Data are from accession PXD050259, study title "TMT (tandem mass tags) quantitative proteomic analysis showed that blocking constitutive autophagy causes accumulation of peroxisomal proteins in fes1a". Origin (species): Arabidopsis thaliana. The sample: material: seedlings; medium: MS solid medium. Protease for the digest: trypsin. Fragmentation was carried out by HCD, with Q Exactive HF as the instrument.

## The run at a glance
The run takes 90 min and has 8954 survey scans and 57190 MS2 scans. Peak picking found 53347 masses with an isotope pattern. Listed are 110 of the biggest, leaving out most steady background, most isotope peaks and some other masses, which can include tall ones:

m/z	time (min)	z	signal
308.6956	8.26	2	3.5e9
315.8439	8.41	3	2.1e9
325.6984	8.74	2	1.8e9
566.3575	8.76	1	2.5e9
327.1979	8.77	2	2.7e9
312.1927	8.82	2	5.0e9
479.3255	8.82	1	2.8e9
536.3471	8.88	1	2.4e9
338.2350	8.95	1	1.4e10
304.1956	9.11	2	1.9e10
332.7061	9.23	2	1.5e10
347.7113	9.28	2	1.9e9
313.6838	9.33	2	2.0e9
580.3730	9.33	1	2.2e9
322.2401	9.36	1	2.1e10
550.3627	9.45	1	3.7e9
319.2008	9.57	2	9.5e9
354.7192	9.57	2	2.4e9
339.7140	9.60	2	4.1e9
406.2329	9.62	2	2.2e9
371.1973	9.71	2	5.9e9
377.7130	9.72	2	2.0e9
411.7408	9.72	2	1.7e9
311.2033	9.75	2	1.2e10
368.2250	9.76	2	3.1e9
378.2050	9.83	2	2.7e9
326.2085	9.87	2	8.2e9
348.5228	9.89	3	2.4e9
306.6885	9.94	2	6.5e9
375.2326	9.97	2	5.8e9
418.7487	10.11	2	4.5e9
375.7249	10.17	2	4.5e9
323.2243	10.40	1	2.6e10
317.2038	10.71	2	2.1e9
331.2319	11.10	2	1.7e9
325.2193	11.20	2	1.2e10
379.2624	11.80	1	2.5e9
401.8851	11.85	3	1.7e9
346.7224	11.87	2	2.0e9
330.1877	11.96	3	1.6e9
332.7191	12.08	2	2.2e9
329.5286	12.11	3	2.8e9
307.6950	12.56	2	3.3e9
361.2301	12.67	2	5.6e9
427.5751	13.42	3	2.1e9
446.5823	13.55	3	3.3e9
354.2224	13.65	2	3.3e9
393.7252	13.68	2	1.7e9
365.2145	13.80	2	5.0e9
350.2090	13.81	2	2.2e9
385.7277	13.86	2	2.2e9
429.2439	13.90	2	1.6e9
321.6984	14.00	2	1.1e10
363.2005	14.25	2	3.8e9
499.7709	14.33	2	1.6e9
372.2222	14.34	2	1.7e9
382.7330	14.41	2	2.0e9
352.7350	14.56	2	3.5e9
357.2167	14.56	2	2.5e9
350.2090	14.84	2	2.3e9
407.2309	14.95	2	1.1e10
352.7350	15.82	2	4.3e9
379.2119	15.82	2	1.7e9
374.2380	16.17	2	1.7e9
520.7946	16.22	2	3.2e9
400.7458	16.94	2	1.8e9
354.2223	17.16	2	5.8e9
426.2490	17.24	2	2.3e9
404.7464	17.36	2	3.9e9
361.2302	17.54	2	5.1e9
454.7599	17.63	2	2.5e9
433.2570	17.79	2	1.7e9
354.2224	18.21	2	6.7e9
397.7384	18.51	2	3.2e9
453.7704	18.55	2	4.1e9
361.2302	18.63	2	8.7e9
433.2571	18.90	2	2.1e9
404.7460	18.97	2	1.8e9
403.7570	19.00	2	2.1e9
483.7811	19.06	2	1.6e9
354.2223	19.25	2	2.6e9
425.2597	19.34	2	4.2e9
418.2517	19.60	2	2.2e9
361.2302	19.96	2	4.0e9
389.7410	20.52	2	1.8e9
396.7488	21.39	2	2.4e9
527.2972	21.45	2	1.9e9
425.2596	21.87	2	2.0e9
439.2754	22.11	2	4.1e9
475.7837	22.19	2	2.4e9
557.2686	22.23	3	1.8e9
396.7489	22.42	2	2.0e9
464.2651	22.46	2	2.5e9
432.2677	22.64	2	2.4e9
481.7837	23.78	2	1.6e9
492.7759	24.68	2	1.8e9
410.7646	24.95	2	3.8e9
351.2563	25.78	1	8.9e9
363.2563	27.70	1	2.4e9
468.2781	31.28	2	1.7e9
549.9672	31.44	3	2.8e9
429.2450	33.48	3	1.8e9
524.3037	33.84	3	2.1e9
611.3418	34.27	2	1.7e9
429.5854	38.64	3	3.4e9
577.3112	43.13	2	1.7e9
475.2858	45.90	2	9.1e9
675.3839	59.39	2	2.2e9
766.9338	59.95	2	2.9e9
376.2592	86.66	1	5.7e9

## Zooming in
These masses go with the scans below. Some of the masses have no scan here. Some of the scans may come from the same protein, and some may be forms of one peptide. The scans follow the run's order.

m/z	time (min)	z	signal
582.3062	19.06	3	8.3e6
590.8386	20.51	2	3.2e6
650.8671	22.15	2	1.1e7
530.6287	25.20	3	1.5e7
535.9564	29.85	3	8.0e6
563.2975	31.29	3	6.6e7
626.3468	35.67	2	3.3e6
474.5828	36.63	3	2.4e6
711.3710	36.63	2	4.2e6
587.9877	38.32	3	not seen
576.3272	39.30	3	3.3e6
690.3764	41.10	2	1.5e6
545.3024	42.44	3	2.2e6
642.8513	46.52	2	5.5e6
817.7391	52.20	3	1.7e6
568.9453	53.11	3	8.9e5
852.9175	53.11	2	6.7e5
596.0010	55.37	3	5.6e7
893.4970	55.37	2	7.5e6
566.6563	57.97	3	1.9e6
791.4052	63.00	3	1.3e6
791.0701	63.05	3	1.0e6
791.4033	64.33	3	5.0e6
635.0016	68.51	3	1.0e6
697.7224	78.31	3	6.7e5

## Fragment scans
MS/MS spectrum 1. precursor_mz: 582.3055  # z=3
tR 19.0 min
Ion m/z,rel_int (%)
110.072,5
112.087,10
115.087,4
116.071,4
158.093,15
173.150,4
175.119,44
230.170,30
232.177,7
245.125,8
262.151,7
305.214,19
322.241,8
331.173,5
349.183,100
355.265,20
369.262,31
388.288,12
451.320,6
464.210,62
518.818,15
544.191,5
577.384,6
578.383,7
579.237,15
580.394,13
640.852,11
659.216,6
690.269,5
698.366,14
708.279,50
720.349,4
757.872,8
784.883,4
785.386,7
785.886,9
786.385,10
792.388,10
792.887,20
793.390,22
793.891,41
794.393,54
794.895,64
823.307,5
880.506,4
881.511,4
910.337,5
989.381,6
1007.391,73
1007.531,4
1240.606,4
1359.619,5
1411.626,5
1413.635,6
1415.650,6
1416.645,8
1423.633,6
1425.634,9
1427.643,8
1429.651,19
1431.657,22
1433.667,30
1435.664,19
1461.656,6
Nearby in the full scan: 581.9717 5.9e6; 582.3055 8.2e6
Assignments: 175.12 is y1; 262.15 is y2; 349.18 is y3; 464.21 is y4; 579.24 is y5; 708.28 is y6; 823.31 is y7; 910.34 is y8; 1007.39 is y9; 369.26 is b1++; 518.82 is b4++; 640.85 is b6++; 698.37 is b7++; 158.09 is y1-NH3; 245.13 is y2-NH3; 331.17 is y3-H2O; 690.27 is y6-H2O; 989.38 is y9-H2O; 544.19 is internal PSDED; 659.22 is internal PSDEDD; 112.09 is immonium R-NH3; 305.21 is intact tag
Best candidate: [TMTpro]-K[TMTpro]PSDEDDSSR picked at isotope +1 (prob. 0.99)
Source protein: Probable pre-mRNA-splicing factor ATP-dependent RNA helicase DEAH5 (At3g26560, Q38953)

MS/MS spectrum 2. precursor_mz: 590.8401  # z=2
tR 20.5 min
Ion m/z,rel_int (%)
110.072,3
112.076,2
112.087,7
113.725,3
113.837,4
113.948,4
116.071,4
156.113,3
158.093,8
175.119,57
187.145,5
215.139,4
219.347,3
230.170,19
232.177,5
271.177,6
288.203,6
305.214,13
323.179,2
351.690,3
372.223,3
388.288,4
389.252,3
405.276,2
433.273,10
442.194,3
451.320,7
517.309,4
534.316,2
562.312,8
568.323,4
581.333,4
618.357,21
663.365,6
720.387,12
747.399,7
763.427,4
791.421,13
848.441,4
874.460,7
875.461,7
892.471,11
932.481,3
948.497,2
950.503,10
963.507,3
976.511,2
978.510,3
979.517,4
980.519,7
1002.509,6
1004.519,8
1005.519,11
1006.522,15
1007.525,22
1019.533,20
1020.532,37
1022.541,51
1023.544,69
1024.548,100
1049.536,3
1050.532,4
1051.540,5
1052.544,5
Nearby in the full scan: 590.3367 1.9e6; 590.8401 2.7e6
Assignments: 175.12 is y1; 288.20 is y2; 389.25 is y3; 517.31 is y5; 618.36 is y6; 747.40 is y7; 433.27 is b1; 562.31 is b2; 663.37 is b3; 720.39 is b4; 791.42 is b5; 892.47 is b6; 158.09 is y1-NH3; 271.18 is y2-NH3; 372.22 is y3-NH3; 874.46 is b6-H2O; 405.28 is a1; 534.32 is a2; 763.43 is a5; 581.33 is prec-H2O++; 112.09 is immonium R-NH3; 305.21 is intact tag; 875.46 is b6-H2O M+1
Best candidate: [TMTpro]-QETGATIR picked at isotope +1 (prob. 0.99)
Source protein: K Homology domain-containing protein (At1g14170, A0A178W8B4)

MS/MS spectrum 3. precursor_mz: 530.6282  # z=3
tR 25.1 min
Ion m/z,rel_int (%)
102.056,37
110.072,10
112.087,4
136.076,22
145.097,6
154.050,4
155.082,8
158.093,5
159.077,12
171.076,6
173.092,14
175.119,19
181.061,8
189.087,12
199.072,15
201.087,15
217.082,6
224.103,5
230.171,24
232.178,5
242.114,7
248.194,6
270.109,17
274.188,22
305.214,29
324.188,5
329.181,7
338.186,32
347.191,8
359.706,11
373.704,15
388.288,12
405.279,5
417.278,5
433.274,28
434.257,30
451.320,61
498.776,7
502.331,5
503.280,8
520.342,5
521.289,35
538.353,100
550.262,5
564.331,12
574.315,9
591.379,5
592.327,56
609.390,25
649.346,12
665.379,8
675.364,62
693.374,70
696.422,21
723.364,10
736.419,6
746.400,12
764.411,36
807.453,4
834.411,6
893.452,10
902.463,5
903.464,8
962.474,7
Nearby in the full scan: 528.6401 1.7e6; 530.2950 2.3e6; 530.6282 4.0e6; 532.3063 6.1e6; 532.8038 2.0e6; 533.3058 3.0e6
Assignments: 451.32 is y1; 538.35 is y2; 609.39 is y3; 696.42 is y4; 434.26 is b1; 521.29 is b2; 592.33 is b3; 693.37 is b4; 764.41 is b5; 893.45 is b6; 520.34 is y2-H2O; 591.38 is y3-H2O; 807.45 is y5-H2O; 503.28 is b2-H2O; 574.32 is b3-H2O; 675.36 is b4-H2O; 746.40 is b5-H2O; 962.47 is b7-H2O; 564.33 is a3; 665.38 is a4; 736.42 is a5; 145.10 is internal AT-CO; 155.08 is internal AT-H2O; 159.08 is internal SA; 173.09 is internal AT; 189.09 is internal ES-CO; 199.07 is internal ES-H2O; 201.09 is internal AE; 217.08 is internal ES; 102.06 is immonium E; 305.21 is intact tag
Best candidate: [TMTpro]-ESATAESASK[TMTpro] picked at isotope +1 (prob. 0.99)
Source protein: YTH domain-containing protein ECT2 (ECT2, Q9LJE5)

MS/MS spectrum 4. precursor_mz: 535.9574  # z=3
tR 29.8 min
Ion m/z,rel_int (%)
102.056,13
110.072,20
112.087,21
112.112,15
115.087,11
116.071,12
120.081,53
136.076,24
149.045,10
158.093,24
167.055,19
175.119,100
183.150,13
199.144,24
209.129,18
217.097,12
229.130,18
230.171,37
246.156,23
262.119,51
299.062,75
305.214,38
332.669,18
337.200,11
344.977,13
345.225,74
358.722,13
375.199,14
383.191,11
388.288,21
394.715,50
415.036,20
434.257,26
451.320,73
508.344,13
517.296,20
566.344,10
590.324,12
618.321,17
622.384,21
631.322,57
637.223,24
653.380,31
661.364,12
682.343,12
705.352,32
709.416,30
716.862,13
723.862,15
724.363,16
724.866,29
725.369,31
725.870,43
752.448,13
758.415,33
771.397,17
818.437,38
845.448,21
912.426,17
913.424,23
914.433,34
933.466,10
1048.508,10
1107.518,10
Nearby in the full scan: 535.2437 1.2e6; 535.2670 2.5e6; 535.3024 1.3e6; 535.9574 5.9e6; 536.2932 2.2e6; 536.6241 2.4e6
Assignments: 451.32 is y1; 566.34 is y2; 653.38 is y3; 752.45 is y4; 434.26 is b1; 682.34 is b3; 517.30 is b2-H2O; 102.06 is immonium E; 305.21 is intact tag
Best candidate: [TMTpro]-ETM[Oxidation]TAVSDK[TMTpro] (prob. 0.70)
Source protein: Conserved oligomeric Golgi complex subunit 1 (COG1, Q9FFF3), if the peptide is right

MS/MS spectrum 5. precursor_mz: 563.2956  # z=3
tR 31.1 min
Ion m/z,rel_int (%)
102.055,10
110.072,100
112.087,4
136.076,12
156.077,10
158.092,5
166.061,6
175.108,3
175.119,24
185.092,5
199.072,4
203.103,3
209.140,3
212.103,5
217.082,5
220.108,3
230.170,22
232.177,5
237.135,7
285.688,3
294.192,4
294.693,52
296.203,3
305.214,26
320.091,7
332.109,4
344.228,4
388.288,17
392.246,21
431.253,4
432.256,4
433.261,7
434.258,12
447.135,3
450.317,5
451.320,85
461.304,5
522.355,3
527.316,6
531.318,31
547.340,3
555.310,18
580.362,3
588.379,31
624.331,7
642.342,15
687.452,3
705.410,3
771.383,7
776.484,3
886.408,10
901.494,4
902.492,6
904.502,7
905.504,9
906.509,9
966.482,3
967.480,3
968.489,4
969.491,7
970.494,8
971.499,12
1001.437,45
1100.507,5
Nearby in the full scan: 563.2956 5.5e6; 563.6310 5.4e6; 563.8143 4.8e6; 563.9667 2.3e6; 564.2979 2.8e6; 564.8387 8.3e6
Assignments: 451.32 is y1; 588.38 is y2; 294.69 is y2++; 687.45 is y3; 344.23 is y3++; 392.25 is b1; 555.31 is b2; 642.34 is b3; 771.38 is b4; 886.41 is b5; 1001.44 is b6; 1100.51 is b7; 624.33 is b3-H2O; 527.32 is a2; 199.07 is internal SE-H2O; 209.14 is internal VH-CO; 217.08 is internal SE; 237.14 is internal VH; 332.11 is internal SED; 447.14 is internal SEDD; 102.06 is immonium E; 110.07 is immonium H; 136.08 is immonium Y; 305.21 is intact tag
Best candidate: [TMTpro]-SYSEDDVHK[TMTpro] (prob. 0.99)
Source protein: YTH domain-containing protein ECT2 (ECT2, Q9LJE5) (or a close relative)

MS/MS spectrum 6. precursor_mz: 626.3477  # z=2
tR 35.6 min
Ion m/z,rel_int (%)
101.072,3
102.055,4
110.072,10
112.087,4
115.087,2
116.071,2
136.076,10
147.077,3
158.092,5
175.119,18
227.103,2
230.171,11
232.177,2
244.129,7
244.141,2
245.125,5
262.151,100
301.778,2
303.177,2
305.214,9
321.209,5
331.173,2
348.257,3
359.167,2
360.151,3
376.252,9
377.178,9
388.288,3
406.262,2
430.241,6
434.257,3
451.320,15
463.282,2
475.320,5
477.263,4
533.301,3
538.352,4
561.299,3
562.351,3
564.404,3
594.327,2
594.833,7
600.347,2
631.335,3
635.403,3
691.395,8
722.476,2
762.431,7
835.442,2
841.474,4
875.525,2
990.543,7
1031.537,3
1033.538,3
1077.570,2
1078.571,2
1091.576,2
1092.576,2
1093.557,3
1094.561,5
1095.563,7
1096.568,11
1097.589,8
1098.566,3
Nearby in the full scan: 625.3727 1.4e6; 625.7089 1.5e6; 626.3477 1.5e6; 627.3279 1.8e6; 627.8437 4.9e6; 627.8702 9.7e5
Assignments: 175.12 is y1; 262.15 is y2; 377.18 is y3; 561.30 is y5; 376.25 is b1; 475.32 is b2; 562.35 is b3; 691.40 is b4; 762.43 is b5; 875.53 is b6; 990.54 is b7; 1077.57 is b8; 158.09 is y1-NH3; 244.14 is y2-H2O; 245.13 is y2-NH3; 359.17 is y3-H2O; 360.15 is y3-NH3; 348.26 is a1; 102.06 is immonium E; 112.09 is immonium R-NH3; 305.21 is intact tag; 1078.57 is b8 M+1
Best candidate: [TMTpro]-AVSEALN[Deamidated]SR (prob. 0.99)
Source protein: Bifunctional aspartokinase/homoserine dehydrogenase 1, chloroplastic (AKHSDH1, Q9SA18)

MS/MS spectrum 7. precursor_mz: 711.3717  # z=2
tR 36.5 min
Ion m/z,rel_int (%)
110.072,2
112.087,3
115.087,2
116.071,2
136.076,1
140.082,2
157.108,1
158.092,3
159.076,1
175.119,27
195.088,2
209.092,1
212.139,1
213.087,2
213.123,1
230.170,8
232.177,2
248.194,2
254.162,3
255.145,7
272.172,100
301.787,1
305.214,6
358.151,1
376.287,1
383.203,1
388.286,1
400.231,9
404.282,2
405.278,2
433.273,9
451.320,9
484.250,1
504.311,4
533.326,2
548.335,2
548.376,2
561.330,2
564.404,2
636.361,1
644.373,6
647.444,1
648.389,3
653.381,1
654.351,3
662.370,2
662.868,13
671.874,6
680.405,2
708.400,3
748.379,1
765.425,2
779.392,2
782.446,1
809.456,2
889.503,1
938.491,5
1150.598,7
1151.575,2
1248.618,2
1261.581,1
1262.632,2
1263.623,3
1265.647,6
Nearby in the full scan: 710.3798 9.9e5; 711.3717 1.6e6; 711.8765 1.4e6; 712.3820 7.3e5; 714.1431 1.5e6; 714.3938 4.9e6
Assignments: 175.12 is y1; 272.17 is y2; 484.25 is y4; 433.27 is b1; 504.31 is b2; 561.33 is b3; 708.40 is b4; 938.49 is b6; 157.11 is y1-H2O; 158.09 is y1-NH3; 254.16 is y2-H2O; 255.15 is y2-NH3; 405.28 is a1; 680.41 is a4; 213.09 is internal PD; 112.09 is immonium R-NH3; 305.21 is intact tag
Best candidate: [TMTpro]-QAGFTEPDPR (prob. 0.99)
Source protein: Bifunctional aspartokinase/homoserine dehydrogenase 1, chloroplastic (AKHSDH1, Q9SA18)

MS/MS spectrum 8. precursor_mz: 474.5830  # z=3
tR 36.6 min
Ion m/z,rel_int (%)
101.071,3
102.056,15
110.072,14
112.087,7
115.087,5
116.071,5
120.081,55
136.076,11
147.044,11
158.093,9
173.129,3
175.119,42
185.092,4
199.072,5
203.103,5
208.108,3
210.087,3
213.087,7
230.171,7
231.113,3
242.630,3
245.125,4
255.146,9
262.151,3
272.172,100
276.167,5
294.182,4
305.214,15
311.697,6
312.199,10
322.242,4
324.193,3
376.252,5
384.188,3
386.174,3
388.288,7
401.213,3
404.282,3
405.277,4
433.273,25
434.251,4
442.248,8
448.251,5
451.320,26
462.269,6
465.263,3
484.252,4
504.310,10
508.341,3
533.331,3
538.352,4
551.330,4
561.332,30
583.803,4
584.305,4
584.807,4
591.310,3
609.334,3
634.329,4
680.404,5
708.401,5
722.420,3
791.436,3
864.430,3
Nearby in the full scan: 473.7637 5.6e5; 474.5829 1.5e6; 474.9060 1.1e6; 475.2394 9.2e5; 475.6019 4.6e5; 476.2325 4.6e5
Same neutral mass as scan 7, in a different charge state and at about the same time. Shared peaks include that scan's b1, b2, b3, b4, y1, y2 and y4.
Assignments: 175.12 is y1; 272.17 is y2; 484.25 is y4; 242.63 is y4++; 433.27 is b1; 504.31 is b2; 561.33 is b3; 708.40 is b4; 158.09 is y1-NH3; 255.15 is y2-NH3; 791.44 is b5-H2O; 405.28 is a1; 680.40 is a4; 185.09 is internal PD-CO; 213.09 is internal PD; 101.07 is immonium Q; 102.06 is immonium E; 112.09 is immonium R-NH3; 120.08 is immonium F; 305.21 is intact tag
Best candidate: [TMTpro]-QAGFTEPDPR (prob. 0.99)
Source protein: Bifunctional aspartokinase/homoserine dehydrogenase 1, chloroplastic (AKHSDH1, Q9SA18)

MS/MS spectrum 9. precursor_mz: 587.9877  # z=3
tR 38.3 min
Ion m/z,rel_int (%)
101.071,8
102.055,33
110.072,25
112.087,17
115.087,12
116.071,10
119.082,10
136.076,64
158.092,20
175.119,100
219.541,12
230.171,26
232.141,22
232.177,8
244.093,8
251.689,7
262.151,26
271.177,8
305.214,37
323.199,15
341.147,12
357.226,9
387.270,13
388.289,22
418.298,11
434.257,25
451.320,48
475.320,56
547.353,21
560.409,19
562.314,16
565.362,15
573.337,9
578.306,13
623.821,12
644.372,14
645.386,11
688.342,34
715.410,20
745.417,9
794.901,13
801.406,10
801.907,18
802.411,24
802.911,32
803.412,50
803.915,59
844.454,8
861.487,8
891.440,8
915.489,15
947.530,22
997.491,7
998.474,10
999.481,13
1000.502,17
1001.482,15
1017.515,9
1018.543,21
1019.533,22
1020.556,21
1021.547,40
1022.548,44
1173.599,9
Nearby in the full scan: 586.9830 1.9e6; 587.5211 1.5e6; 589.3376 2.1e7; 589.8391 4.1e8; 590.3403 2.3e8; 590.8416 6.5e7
Assignments: 175.12 is y1; 387.27 is y3; 573.34 is y5; 644.37 is y6; 715.41 is y7; 844.45 is y8; 915.49 is y9; 623.82 is b9++; 688.34 is b10++; 158.09 is y1-NH3; 271.18 is y2-NH3; 101.07 is immonium Q; 102.06 is immonium E; 112.09 is immonium R-NH3; 305.21 is intact tag
Best candidate: [TMTpro]-QREEAEAAGEVLR (prob. 0.98)
Source protein: Bifunctional aspartokinase/homoserine dehydrogenase 1, chloroplastic (AKHSDH1, Q9SA18)

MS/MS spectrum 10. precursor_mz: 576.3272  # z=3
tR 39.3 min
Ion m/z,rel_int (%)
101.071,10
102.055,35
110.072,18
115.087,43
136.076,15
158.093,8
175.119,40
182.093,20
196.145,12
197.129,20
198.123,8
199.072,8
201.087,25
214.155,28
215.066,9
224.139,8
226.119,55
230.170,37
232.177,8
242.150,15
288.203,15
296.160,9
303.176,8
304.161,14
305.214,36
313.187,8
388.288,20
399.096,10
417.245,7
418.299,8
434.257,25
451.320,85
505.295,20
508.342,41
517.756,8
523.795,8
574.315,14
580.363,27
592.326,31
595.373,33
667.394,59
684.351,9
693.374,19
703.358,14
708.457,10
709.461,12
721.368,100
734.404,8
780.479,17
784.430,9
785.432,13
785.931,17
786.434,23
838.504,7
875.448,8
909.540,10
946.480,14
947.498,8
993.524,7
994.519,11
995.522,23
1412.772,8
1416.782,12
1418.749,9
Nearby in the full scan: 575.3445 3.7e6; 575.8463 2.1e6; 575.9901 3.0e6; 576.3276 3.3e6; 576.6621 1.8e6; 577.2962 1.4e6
Assignments: 451.32 is y1; 580.36 is y2; 667.39 is y3; 780.48 is y4; 434.26 is b1; 505.30 is b2; 592.33 is b3; 721.37 is b4; 946.48 is b6; 574.32 is b3-H2O; 703.36 is b4-H2O; 693.37 is a4; 101.07 is immonium Q; 102.06 is immonium E; 305.21 is intact tag
Best candidate: [TMTpro]-EASEPQISEK[TMTpro] picked at isotope +1 (prob. 0.90)
Source protein: Conserved oligomeric Golgi complex subunit 1 (COG1, Q9FFF3)

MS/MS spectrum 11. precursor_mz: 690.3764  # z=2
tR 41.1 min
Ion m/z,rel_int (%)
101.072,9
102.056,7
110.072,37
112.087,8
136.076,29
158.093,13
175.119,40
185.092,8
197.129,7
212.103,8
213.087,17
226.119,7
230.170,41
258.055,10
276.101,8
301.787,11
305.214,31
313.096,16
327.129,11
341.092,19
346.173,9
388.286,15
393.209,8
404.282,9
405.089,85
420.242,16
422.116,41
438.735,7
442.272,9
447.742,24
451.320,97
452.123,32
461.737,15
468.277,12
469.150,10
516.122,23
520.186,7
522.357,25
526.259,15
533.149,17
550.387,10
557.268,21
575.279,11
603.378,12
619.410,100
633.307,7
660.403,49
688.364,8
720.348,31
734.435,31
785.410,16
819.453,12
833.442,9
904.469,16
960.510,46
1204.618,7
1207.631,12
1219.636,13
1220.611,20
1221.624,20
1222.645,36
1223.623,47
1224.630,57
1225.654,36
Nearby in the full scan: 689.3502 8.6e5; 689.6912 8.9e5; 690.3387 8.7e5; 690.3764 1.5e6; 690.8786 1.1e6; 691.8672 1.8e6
Assignments: 175.12 is y1; 660.40 is y6; 960.51 is y9; 420.24 is b1; 720.35 is b4; 904.47 is b6; 158.09 is y1-NH3; 346.17 is y3-NH3; 112.09 is immonium R-NH3; 305.21 is intact tag
Best candidate: [TMTpro]-DANDLAISTR (prob. 0.99)
Source protein: K Homology domain-containing protein (At1g14170, A0A178W8B4)

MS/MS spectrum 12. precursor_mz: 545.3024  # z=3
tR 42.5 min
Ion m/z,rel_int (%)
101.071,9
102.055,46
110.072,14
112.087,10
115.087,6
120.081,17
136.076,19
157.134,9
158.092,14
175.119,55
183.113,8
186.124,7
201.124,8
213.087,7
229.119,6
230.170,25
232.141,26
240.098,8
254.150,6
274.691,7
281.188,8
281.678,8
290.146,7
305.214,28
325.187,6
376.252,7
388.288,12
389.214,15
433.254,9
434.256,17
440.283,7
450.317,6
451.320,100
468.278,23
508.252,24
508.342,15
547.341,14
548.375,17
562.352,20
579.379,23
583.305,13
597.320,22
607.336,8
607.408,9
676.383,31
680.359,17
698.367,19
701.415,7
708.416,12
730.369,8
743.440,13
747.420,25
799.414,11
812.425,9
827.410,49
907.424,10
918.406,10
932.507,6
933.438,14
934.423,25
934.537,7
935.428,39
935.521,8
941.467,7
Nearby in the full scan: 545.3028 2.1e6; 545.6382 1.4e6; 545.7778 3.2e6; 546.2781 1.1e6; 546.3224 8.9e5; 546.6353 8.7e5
Assignments: 451.32 is y1; 579.38 is y2; 708.42 is y3; 468.28 is b1; 597.32 is b2; 698.37 is b3; 827.41 is b4; 562.35 is y2-NH3; 281.68 is y2-NH3++; 680.36 is b3-H2O; 440.28 is a1; 799.41 is a4; 101.07 is immonium Q; 102.06 is immonium E; 136.08 is immonium Y; 305.21 is intact tag
Best candidate: [TMTpro]-YETEVEQK[TMTpro] (prob. 0.95)
Source protein: Potassium transporter 7 (POT7, Q9FY75)

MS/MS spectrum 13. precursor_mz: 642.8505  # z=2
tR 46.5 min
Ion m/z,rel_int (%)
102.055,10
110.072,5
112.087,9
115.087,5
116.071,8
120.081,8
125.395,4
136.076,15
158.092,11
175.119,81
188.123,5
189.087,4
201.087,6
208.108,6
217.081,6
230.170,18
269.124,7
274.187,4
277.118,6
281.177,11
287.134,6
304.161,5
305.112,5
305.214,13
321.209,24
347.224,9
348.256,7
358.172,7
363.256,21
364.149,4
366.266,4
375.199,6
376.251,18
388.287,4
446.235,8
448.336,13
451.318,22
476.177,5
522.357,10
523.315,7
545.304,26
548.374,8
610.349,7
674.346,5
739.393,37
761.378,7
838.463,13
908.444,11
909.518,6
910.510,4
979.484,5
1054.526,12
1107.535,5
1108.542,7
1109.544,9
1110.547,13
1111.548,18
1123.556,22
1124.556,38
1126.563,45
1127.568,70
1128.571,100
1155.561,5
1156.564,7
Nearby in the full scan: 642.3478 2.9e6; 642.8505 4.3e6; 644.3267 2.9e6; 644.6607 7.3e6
Assignments: 175.12 is y1; 304.16 is y2; 375.20 is y3; 446.24 is y4; 545.30 is y5; 674.35 is y6; 761.38 is y7; 908.44 is y8; 376.25 is b1; 523.32 is b2; 610.35 is b3; 739.39 is b4; 838.46 is b5; 158.09 is y1-NH3; 287.13 is y2-NH3; 358.17 is y3-NH3; 348.26 is a1; 364.15 is internal FSE; 102.06 is immonium E; 112.09 is immonium R-NH3; 120.08 is immonium F; 305.21 is intact tag
Best candidate: [TMTpro]-AFSEVAAER picked at isotope +1 (prob. 0.99)
Source protein: TOM1-like protein 1 (TOL1, Q9LFL3)

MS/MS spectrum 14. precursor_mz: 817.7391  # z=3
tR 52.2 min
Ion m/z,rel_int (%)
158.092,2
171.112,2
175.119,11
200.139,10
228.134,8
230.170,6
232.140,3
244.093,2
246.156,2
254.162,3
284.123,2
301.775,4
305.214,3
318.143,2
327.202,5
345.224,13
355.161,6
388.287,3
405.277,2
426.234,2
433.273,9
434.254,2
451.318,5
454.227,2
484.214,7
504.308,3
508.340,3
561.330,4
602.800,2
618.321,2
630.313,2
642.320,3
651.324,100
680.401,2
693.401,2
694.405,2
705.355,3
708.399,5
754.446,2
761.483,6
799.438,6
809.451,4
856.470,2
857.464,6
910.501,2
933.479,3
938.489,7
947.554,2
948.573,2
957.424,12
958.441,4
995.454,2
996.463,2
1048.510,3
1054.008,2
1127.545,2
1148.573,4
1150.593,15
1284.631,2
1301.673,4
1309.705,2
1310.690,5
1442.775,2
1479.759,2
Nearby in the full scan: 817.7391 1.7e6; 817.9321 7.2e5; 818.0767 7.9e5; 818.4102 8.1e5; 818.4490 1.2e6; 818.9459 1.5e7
Relative to scan 7, the neutral mass is about 1029.47 Da heavier. Shared peaks include that scan's b1, b2, b3, b4, b6 and y1.
Assignments: 175.12 is y1; 246.16 is y2; 345.22 is y3; 618.32 is y6; 705.36 is y7; 602.80 is y11++; 651.32 is y12++; 433.27 is b1; 504.31 is b2; 561.33 is b3; 708.40 is b4; 809.45 is b5; 938.49 is b6; 1054.01 is b17++; 158.09 is y1-NH3; 1284.63 is y12-NH3; 642.32 is y12-H2O++; 405.28 is a1; 680.40 is a4; 910.50 is a6; 171.11 is internal VA; 254.16 is internal PR; 484.21 is internal DPRD; 305.21 is intact tag
Best candidate: [TMTpro]-QAGFTEPDPRDDLSGTDVAR (prob. 0.99)
Source protein: Bifunctional aspartokinase/homoserine dehydrogenase 1, chloroplastic (AKHSDH1, Q9SA18)

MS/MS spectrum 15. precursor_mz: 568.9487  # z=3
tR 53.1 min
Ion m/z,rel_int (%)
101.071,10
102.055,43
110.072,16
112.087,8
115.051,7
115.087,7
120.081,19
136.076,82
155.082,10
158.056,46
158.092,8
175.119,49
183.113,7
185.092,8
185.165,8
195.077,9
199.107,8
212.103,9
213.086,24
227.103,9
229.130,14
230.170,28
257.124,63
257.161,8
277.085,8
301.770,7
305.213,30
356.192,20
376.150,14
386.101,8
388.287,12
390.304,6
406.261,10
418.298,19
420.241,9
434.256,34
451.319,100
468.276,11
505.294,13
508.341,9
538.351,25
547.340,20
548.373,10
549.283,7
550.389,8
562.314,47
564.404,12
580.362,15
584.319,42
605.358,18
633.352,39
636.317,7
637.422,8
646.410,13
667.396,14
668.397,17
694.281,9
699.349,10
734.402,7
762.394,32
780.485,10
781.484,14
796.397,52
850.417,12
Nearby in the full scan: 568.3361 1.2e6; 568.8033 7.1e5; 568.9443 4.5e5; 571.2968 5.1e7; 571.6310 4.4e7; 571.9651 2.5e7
Assignments: 175.12 is y1; 584.32 is y4; 699.35 is y5; 796.40 is y6; 434.26 is b1; 505.29 is b2; 562.31 is b3; 633.35 is b4; 762.39 is b5; 158.09 is y1-NH3; 257.16 is y2-NH3; 406.26 is a1; 605.36 is a4; 734.40 is a5; 376.15 is internal PDY; 102.06 is immonium E; 112.09 is immonium R-NH3; 120.08 is immonium F; 136.08 is immonium Y; 305.21 is intact tag
Best candidate: [TMTpro]-EAGAEM[Oxidation]PDYFVR (prob. 0.90)
Source protein: Probable pre-mRNA-splicing factor ATP-dependent RNA helicase DEAH5 (At3g26560, Q38953)

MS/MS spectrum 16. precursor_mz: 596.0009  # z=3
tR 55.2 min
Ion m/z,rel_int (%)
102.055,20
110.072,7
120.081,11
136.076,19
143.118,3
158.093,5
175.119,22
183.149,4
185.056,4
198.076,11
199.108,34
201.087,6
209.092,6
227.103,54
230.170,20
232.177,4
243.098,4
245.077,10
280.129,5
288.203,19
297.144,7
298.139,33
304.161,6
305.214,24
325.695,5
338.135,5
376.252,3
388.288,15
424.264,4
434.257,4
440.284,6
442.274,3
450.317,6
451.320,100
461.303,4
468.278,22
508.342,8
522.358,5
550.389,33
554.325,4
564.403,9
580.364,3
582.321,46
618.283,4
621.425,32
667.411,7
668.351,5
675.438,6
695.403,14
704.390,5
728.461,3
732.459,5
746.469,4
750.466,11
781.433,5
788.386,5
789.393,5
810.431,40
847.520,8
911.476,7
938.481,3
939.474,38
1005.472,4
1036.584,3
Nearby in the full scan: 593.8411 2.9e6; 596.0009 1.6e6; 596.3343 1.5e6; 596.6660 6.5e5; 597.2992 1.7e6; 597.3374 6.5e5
Assignments: 451.32 is y1; 550.39 is y2; 621.43 is y3; 750.47 is y4; 847.52 is y5; 424.26 is y5++; 468.28 is b1; 582.32 is b2; 695.40 is b3; 810.43 is b4; 939.47 is b5; 732.46 is y4-H2O; 440.28 is a1; 554.33 is a2; 667.41 is a3; 911.48 is a5; 199.11 is internal EP-CO; 201.09 is internal EA; 209.09 is internal EP-H2O; 227.10 is internal EP; 245.08 is internal DE; 280.13 is internal PEA-H2O; 298.14 is internal PEA; 102.06 is immonium E; 136.08 is immonium Y; 305.21 is intact tag
Best candidate: [TMTpro]-YNIDEPEAVK[TMTpro] (prob. 0.99)
Source protein: Dienelactone hydrolase domain-containing protein (At3g23600, A0A654FBX6)

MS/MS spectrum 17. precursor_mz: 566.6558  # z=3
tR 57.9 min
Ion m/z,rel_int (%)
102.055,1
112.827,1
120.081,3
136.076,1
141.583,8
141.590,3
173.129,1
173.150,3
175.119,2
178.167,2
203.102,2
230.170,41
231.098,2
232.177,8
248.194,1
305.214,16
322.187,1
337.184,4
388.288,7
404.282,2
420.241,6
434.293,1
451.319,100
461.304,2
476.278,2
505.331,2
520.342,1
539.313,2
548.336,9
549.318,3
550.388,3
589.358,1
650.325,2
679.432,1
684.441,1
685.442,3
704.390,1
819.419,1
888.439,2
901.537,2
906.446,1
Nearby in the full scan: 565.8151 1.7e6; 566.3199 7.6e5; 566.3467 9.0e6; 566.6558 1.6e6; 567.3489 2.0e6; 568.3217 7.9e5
Assignments: 451.32 is y1; 550.39 is y2; 679.43 is y3; 476.28 is b2; 589.36 is b3; 704.39 is b4; 819.42 is b5; 906.45 is b6; 434.29 is y1-NH3; 888.44 is b6-H2O; 102.06 is immonium E; 305.21 is intact tag
Best candidate: [TMTpro]-GNLDDSLEVK[TMTpro] (prob. 0.99)
Source protein: YTH domain-containing protein ECT2 (ECT2, Q9LJE5)

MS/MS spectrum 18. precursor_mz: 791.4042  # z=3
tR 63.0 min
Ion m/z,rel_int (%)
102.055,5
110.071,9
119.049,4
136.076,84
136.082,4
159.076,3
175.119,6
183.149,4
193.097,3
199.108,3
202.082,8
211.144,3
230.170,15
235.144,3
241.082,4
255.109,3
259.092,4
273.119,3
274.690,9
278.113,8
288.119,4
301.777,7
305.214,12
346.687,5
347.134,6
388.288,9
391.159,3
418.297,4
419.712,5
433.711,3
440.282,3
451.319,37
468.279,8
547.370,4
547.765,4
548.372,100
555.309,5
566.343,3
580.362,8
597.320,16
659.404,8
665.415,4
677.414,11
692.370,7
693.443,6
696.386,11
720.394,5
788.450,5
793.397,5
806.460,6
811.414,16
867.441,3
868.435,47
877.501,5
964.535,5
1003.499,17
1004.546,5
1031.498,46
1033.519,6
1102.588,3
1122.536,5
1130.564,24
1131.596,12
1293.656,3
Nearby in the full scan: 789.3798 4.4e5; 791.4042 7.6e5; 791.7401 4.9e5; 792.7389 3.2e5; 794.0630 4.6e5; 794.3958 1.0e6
Assignments: 451.32 is y1; 548.37 is y2; 274.69 is y2++; 677.41 is y3; 806.46 is y4; 877.50 is y5; 964.54 is y6; 468.28 is b1; 597.32 is b2; 696.39 is b3; 811.41 is b4; 868.44 is b5; 1031.50 is b6; 1130.56 is b7; 659.40 is y3-H2O; 788.45 is y4-H2O; 793.40 is b4-H2O; 440.28 is a1; 1003.50 is a6; 159.08 is internal SA; 202.08 is internal NS; 241.08 is internal EE-H2O; 255.11 is internal NSA-H2O; 259.09 is internal EE; 273.12 is internal NSA; 278.11 is internal YN; 288.12 is internal SAE; 102.06 is immonium E; 136.08 is immonium Y; 305.21 is intact tag
Best candidate: [TMTpro]-YEVDGYVYNSAEEPK[TMTpro] picked at isotope +1 (prob. 0.95)
Source protein: Oxysterol-binding protein-related protein 3A (ORP3A, Q9LZM1)

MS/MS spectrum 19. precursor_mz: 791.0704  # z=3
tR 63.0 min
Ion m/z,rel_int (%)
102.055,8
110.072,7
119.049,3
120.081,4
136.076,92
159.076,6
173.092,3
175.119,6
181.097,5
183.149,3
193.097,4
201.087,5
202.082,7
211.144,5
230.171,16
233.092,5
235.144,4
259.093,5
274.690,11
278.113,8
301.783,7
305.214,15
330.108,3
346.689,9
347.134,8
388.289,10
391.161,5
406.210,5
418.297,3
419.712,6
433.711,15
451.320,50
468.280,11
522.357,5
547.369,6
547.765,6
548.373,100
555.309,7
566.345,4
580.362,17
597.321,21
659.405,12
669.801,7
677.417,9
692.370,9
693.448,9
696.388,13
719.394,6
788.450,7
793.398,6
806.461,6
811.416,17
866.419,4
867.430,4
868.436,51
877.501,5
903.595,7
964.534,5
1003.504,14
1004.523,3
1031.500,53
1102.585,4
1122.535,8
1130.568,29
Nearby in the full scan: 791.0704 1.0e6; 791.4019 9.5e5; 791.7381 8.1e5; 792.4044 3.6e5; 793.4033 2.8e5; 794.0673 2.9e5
Assignments: 451.32 is y1; 548.37 is y2; 274.69 is y2++; 677.42 is y3; 806.46 is y4; 877.50 is y5; 964.53 is y6; 468.28 is b1; 597.32 is b2; 696.39 is b3; 811.42 is b4; 868.44 is b5; 1031.50 is b6; 1130.57 is b7; 659.41 is y3-H2O; 788.45 is y4-H2O; 793.40 is b4-H2O; 1003.50 is a6; 159.08 is internal SA; 173.09 is internal AE-CO; 201.09 is internal AE; 202.08 is internal NS; 259.09 is internal EE; 278.11 is internal YN; 102.06 is immonium E; 136.08 is immonium Y; 305.21 is intact tag
Best candidate: [TMTpro]-YEVDGYVYNSAEEPK[TMTpro] (prob. 0.95)
Source protein: Oxysterol-binding protein-related protein 3A (ORP3A, Q9LZM1)

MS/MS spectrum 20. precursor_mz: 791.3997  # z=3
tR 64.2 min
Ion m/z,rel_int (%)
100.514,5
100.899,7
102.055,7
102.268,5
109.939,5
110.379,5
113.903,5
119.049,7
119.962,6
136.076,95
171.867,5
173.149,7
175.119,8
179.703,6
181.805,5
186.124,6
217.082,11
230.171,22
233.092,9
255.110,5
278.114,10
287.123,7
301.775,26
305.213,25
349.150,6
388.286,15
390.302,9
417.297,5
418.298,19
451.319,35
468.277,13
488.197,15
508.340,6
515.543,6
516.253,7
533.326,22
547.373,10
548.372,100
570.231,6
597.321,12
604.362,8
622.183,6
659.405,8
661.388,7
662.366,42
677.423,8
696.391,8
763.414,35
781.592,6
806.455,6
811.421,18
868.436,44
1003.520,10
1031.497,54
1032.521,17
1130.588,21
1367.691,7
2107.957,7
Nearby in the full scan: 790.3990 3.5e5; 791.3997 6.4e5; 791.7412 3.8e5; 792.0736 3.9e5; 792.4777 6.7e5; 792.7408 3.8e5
Compared with scan 19, the neutral mass is about 0.99 Da heavier. Recurring here: that scan's b4, b5, b6, b7, y1, y2, y3 and y4.
Assignments: 451.32 is y1; 548.37 is y2; 677.42 is y3; 806.46 is y4; 468.28 is b1; 597.32 is b2; 696.39 is b3; 811.42 is b4; 868.44 is b5; 1031.50 is b6; 1130.59 is b7; 659.41 is y3-H2O; 102.06 is immonium E; 136.08 is immonium Y; 305.21 is intact tag
Best candidate: [TMTpro]-YEVDGYVYN[Deamidated]SAEEPK[TMTpro] (prob. 0.65); else [TMTpro]-YEVDGYVYNSAEEPK[TMTpro] picked at isotope +1 (prob. 0.15); else [TMTpro]-YEVDGYVYNASEEPK[TMTpro] picked at isotope +1 (prob. 0.10)
Source protein: Oxysterol-binding protein-related protein 3A (ORP3A, Q9LZM1), if the peptide is right

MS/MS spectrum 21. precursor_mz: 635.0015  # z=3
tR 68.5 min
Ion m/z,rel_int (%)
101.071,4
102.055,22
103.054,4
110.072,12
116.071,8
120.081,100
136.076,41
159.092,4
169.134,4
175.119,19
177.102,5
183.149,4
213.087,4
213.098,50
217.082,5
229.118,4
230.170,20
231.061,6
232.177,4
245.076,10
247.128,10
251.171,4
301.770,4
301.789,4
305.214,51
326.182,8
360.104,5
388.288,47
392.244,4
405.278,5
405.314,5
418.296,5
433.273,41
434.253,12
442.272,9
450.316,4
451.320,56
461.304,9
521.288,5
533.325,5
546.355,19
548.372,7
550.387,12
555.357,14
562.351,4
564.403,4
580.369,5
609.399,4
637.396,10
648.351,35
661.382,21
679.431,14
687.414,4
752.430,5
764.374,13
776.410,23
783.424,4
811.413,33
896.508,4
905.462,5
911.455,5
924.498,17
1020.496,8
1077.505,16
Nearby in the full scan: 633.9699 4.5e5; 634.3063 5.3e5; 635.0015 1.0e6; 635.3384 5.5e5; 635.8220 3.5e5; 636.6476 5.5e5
Assignments: 247.13 is y2; 679.43 is y3; 442.27 is y5++; 433.27 is b1; 546.36 is b2; 661.38 is b3; 776.41 is b4; 905.46 is b5; 1020.50 is b6; 1077.51 is b7; 229.12 is y2-H2O; 405.28 is a1; 360.10 is internal DDE; 637.40 is internal GFK[TMTpro]; 752.43 is internal DGFK[TMTpro]; 101.07 is immonium Q; 102.06 is immonium E; 120.08 is immonium F; 305.21 is intact tag
Best candidate: [TMTpro]-QIDDEDGFK[TMTpro]LD (prob. 0.99)
Source protein: Bifunctional aspartokinase/homoserine dehydrogenase 1, chloroplastic (AKHSDH1, Q9SA18)

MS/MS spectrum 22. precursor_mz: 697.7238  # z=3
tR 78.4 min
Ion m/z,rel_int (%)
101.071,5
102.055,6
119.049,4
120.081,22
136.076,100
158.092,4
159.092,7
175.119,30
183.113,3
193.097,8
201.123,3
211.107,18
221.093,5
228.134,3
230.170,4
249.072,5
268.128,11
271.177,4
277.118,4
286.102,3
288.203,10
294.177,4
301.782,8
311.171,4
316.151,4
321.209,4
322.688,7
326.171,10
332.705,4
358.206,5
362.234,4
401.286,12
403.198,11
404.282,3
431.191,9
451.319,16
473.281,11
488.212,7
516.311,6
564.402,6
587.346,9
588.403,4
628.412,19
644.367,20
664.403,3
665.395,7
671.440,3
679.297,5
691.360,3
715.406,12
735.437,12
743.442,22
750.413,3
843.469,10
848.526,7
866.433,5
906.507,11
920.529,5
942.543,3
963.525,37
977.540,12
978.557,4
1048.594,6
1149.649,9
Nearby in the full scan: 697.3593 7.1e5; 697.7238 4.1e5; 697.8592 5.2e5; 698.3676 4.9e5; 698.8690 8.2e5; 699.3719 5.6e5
Assignments: 175.12 is y1; 288.20 is y2; 401.29 is y3; 750.41 is y6; 920.53 is y8; 977.54 is y9; 1048.59 is y10; 362.23 is b1; 516.31 is b3; 587.35 is b4; 644.37 is b5; 715.41 is b6; 843.47 is b7; 942.54 is b8; 158.09 is y1-NH3; 271.18 is y2-NH3; 228.13 is internal GGI; 316.15 is internal SDI; 101.07 is immonium Q; 120.08 is immonium F
Best candidate: [TMTpro]-GPGAGAQVTAGGIFSDILR (prob. 0.99)
Source protein: Bifunctional aspartokinase/homoserine dehydrogenase 1, chloroplastic (AKHSDH1, Q9SA18) (or a close relative)

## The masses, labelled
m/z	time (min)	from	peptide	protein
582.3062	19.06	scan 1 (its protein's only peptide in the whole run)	[TMTpro]-K[TMTpro]PSDEDDSSR picked at isotope +1	At3g26560 (rests on one peptide)
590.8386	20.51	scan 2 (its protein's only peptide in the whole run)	[TMTpro]-QETGATIR picked at isotope +1	K Homology domain-containing protein (A0A178W8B4) (rests on one peptide)
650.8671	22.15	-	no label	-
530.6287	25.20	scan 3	[TMTpro]-ESATAESASK[TMTpro] picked at isotope +1	ECT2
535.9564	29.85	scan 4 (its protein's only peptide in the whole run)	[TMTpro]-ETM[Oxidation]TAVSDK[TMTpro] (uncertain)	COG1, if the peptide is right (rests on one peptide)
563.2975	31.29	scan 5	[TMTpro]-SYSEDDVHK[TMTpro]	ECT2 (or a close relative)
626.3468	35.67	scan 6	[TMTpro]-AVSEALN[Deamidated]SR	AKHSDH1
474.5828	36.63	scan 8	[TMTpro]-QAGFTEPDPR	AKHSDH1
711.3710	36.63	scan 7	[TMTpro]-QAGFTEPDPR	AKHSDH1
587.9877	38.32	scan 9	[TMTpro]-QREEAEAAGEVLR	AKHSDH1
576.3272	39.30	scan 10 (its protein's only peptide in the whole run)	[TMTpro]-EASEPQISEK[TMTpro] picked at isotope +1	COG1 (rests on one peptide)
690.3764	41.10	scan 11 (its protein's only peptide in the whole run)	[TMTpro]-DANDLAISTR	K Homology domain-containing protein (A0A178W8B4) (rests on one peptide)
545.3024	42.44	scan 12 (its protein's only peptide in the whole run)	[TMTpro]-YETEVEQK[TMTpro]	POT7 (rests on one peptide)
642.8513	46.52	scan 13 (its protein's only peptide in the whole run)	[TMTpro]-AFSEVAAER picked at isotope +1	TOL1 (rests on one peptide)
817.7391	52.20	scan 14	[TMTpro]-QAGFTEPDPRDDLSGTDVAR	AKHSDH1
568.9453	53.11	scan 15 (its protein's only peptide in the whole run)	[TMTpro]-EAGAEM[Oxidation]PDYFVR	At3g26560 (rests on one peptide)
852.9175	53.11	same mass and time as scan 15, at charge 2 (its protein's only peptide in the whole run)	[TMTpro]-EAGAEM[Oxidation]PDYFVR	At3g26560 (rests on one peptide)
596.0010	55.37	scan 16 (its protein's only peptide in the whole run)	[TMTpro]-YNIDEPEAVK[TMTpro]	Dienelactone hydrolase domain-containing protein (A0A654FBX6) (rests on one peptide)
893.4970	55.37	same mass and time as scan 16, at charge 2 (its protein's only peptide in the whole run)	[TMTpro]-YNIDEPEAVK[TMTpro]	Dienelactone hydrolase domain-containing protein (A0A654FBX6) (rests on one peptide)
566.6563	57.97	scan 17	[TMTpro]-GNLDDSLEVK[TMTpro]	ECT2
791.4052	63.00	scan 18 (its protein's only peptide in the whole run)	[TMTpro]-YEVDGYVYNSAEEPK[TMTpro] picked at isotope +1	ORP3A (rests on one peptide)
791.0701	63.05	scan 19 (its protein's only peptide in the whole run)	[TMTpro]-YEVDGYVYNSAEEPK[TMTpro]	ORP3A (rests on one peptide)
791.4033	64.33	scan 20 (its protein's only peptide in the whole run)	[TMTpro]-YEVDGYVYN[Deamidated]SAEEPK[TMTpro] (uncertain)	ORP3A, if the peptide is right (rests on one peptide)
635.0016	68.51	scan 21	[TMTpro]-QIDDEDGFK[TMTpro]LD	AKHSDH1
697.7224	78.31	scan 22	[TMTpro]-GPGAGAQVTAGGIFSDILR	AKHSDH1 (or a close relative)

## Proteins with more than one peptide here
- Scans 1 and 15: 2 peptides of Probable pre-mRNA-splicing factor ATP-dependent RNA helicase DEAH5 (At3g26560, Q38953). These scans cover residues 56-67 and 298-307 of its 1168 residues.
- Scans 2 and 11: 2 peptides of K Homology domain-containing protein (At1g14170, A0A178W8B4). These scans cover residues 296-303 and 348-357 of its 479 residues.
- Scans 3, 5 and 17: 3 peptides of YTH domain-containing protein ECT2 (ECT2, Q9LJE5). These scans cover residues 395-404, 449-457 and 625-634 of its 667 residues. 1 of the peptides could also come from a close relative.
- Scans 6, 7, 8, 9, 14, 21 and 22: 6 peptides of Bifunctional aspartokinase/homoserine dehydrogenase 1, chloroplastic (AKHSDH1, Q9SA18). These scans cover residues 380-390, 456-464, 751-770, 821-833 and 884-902 of its 911 residues. 1 of the peptides could also come from a close relative.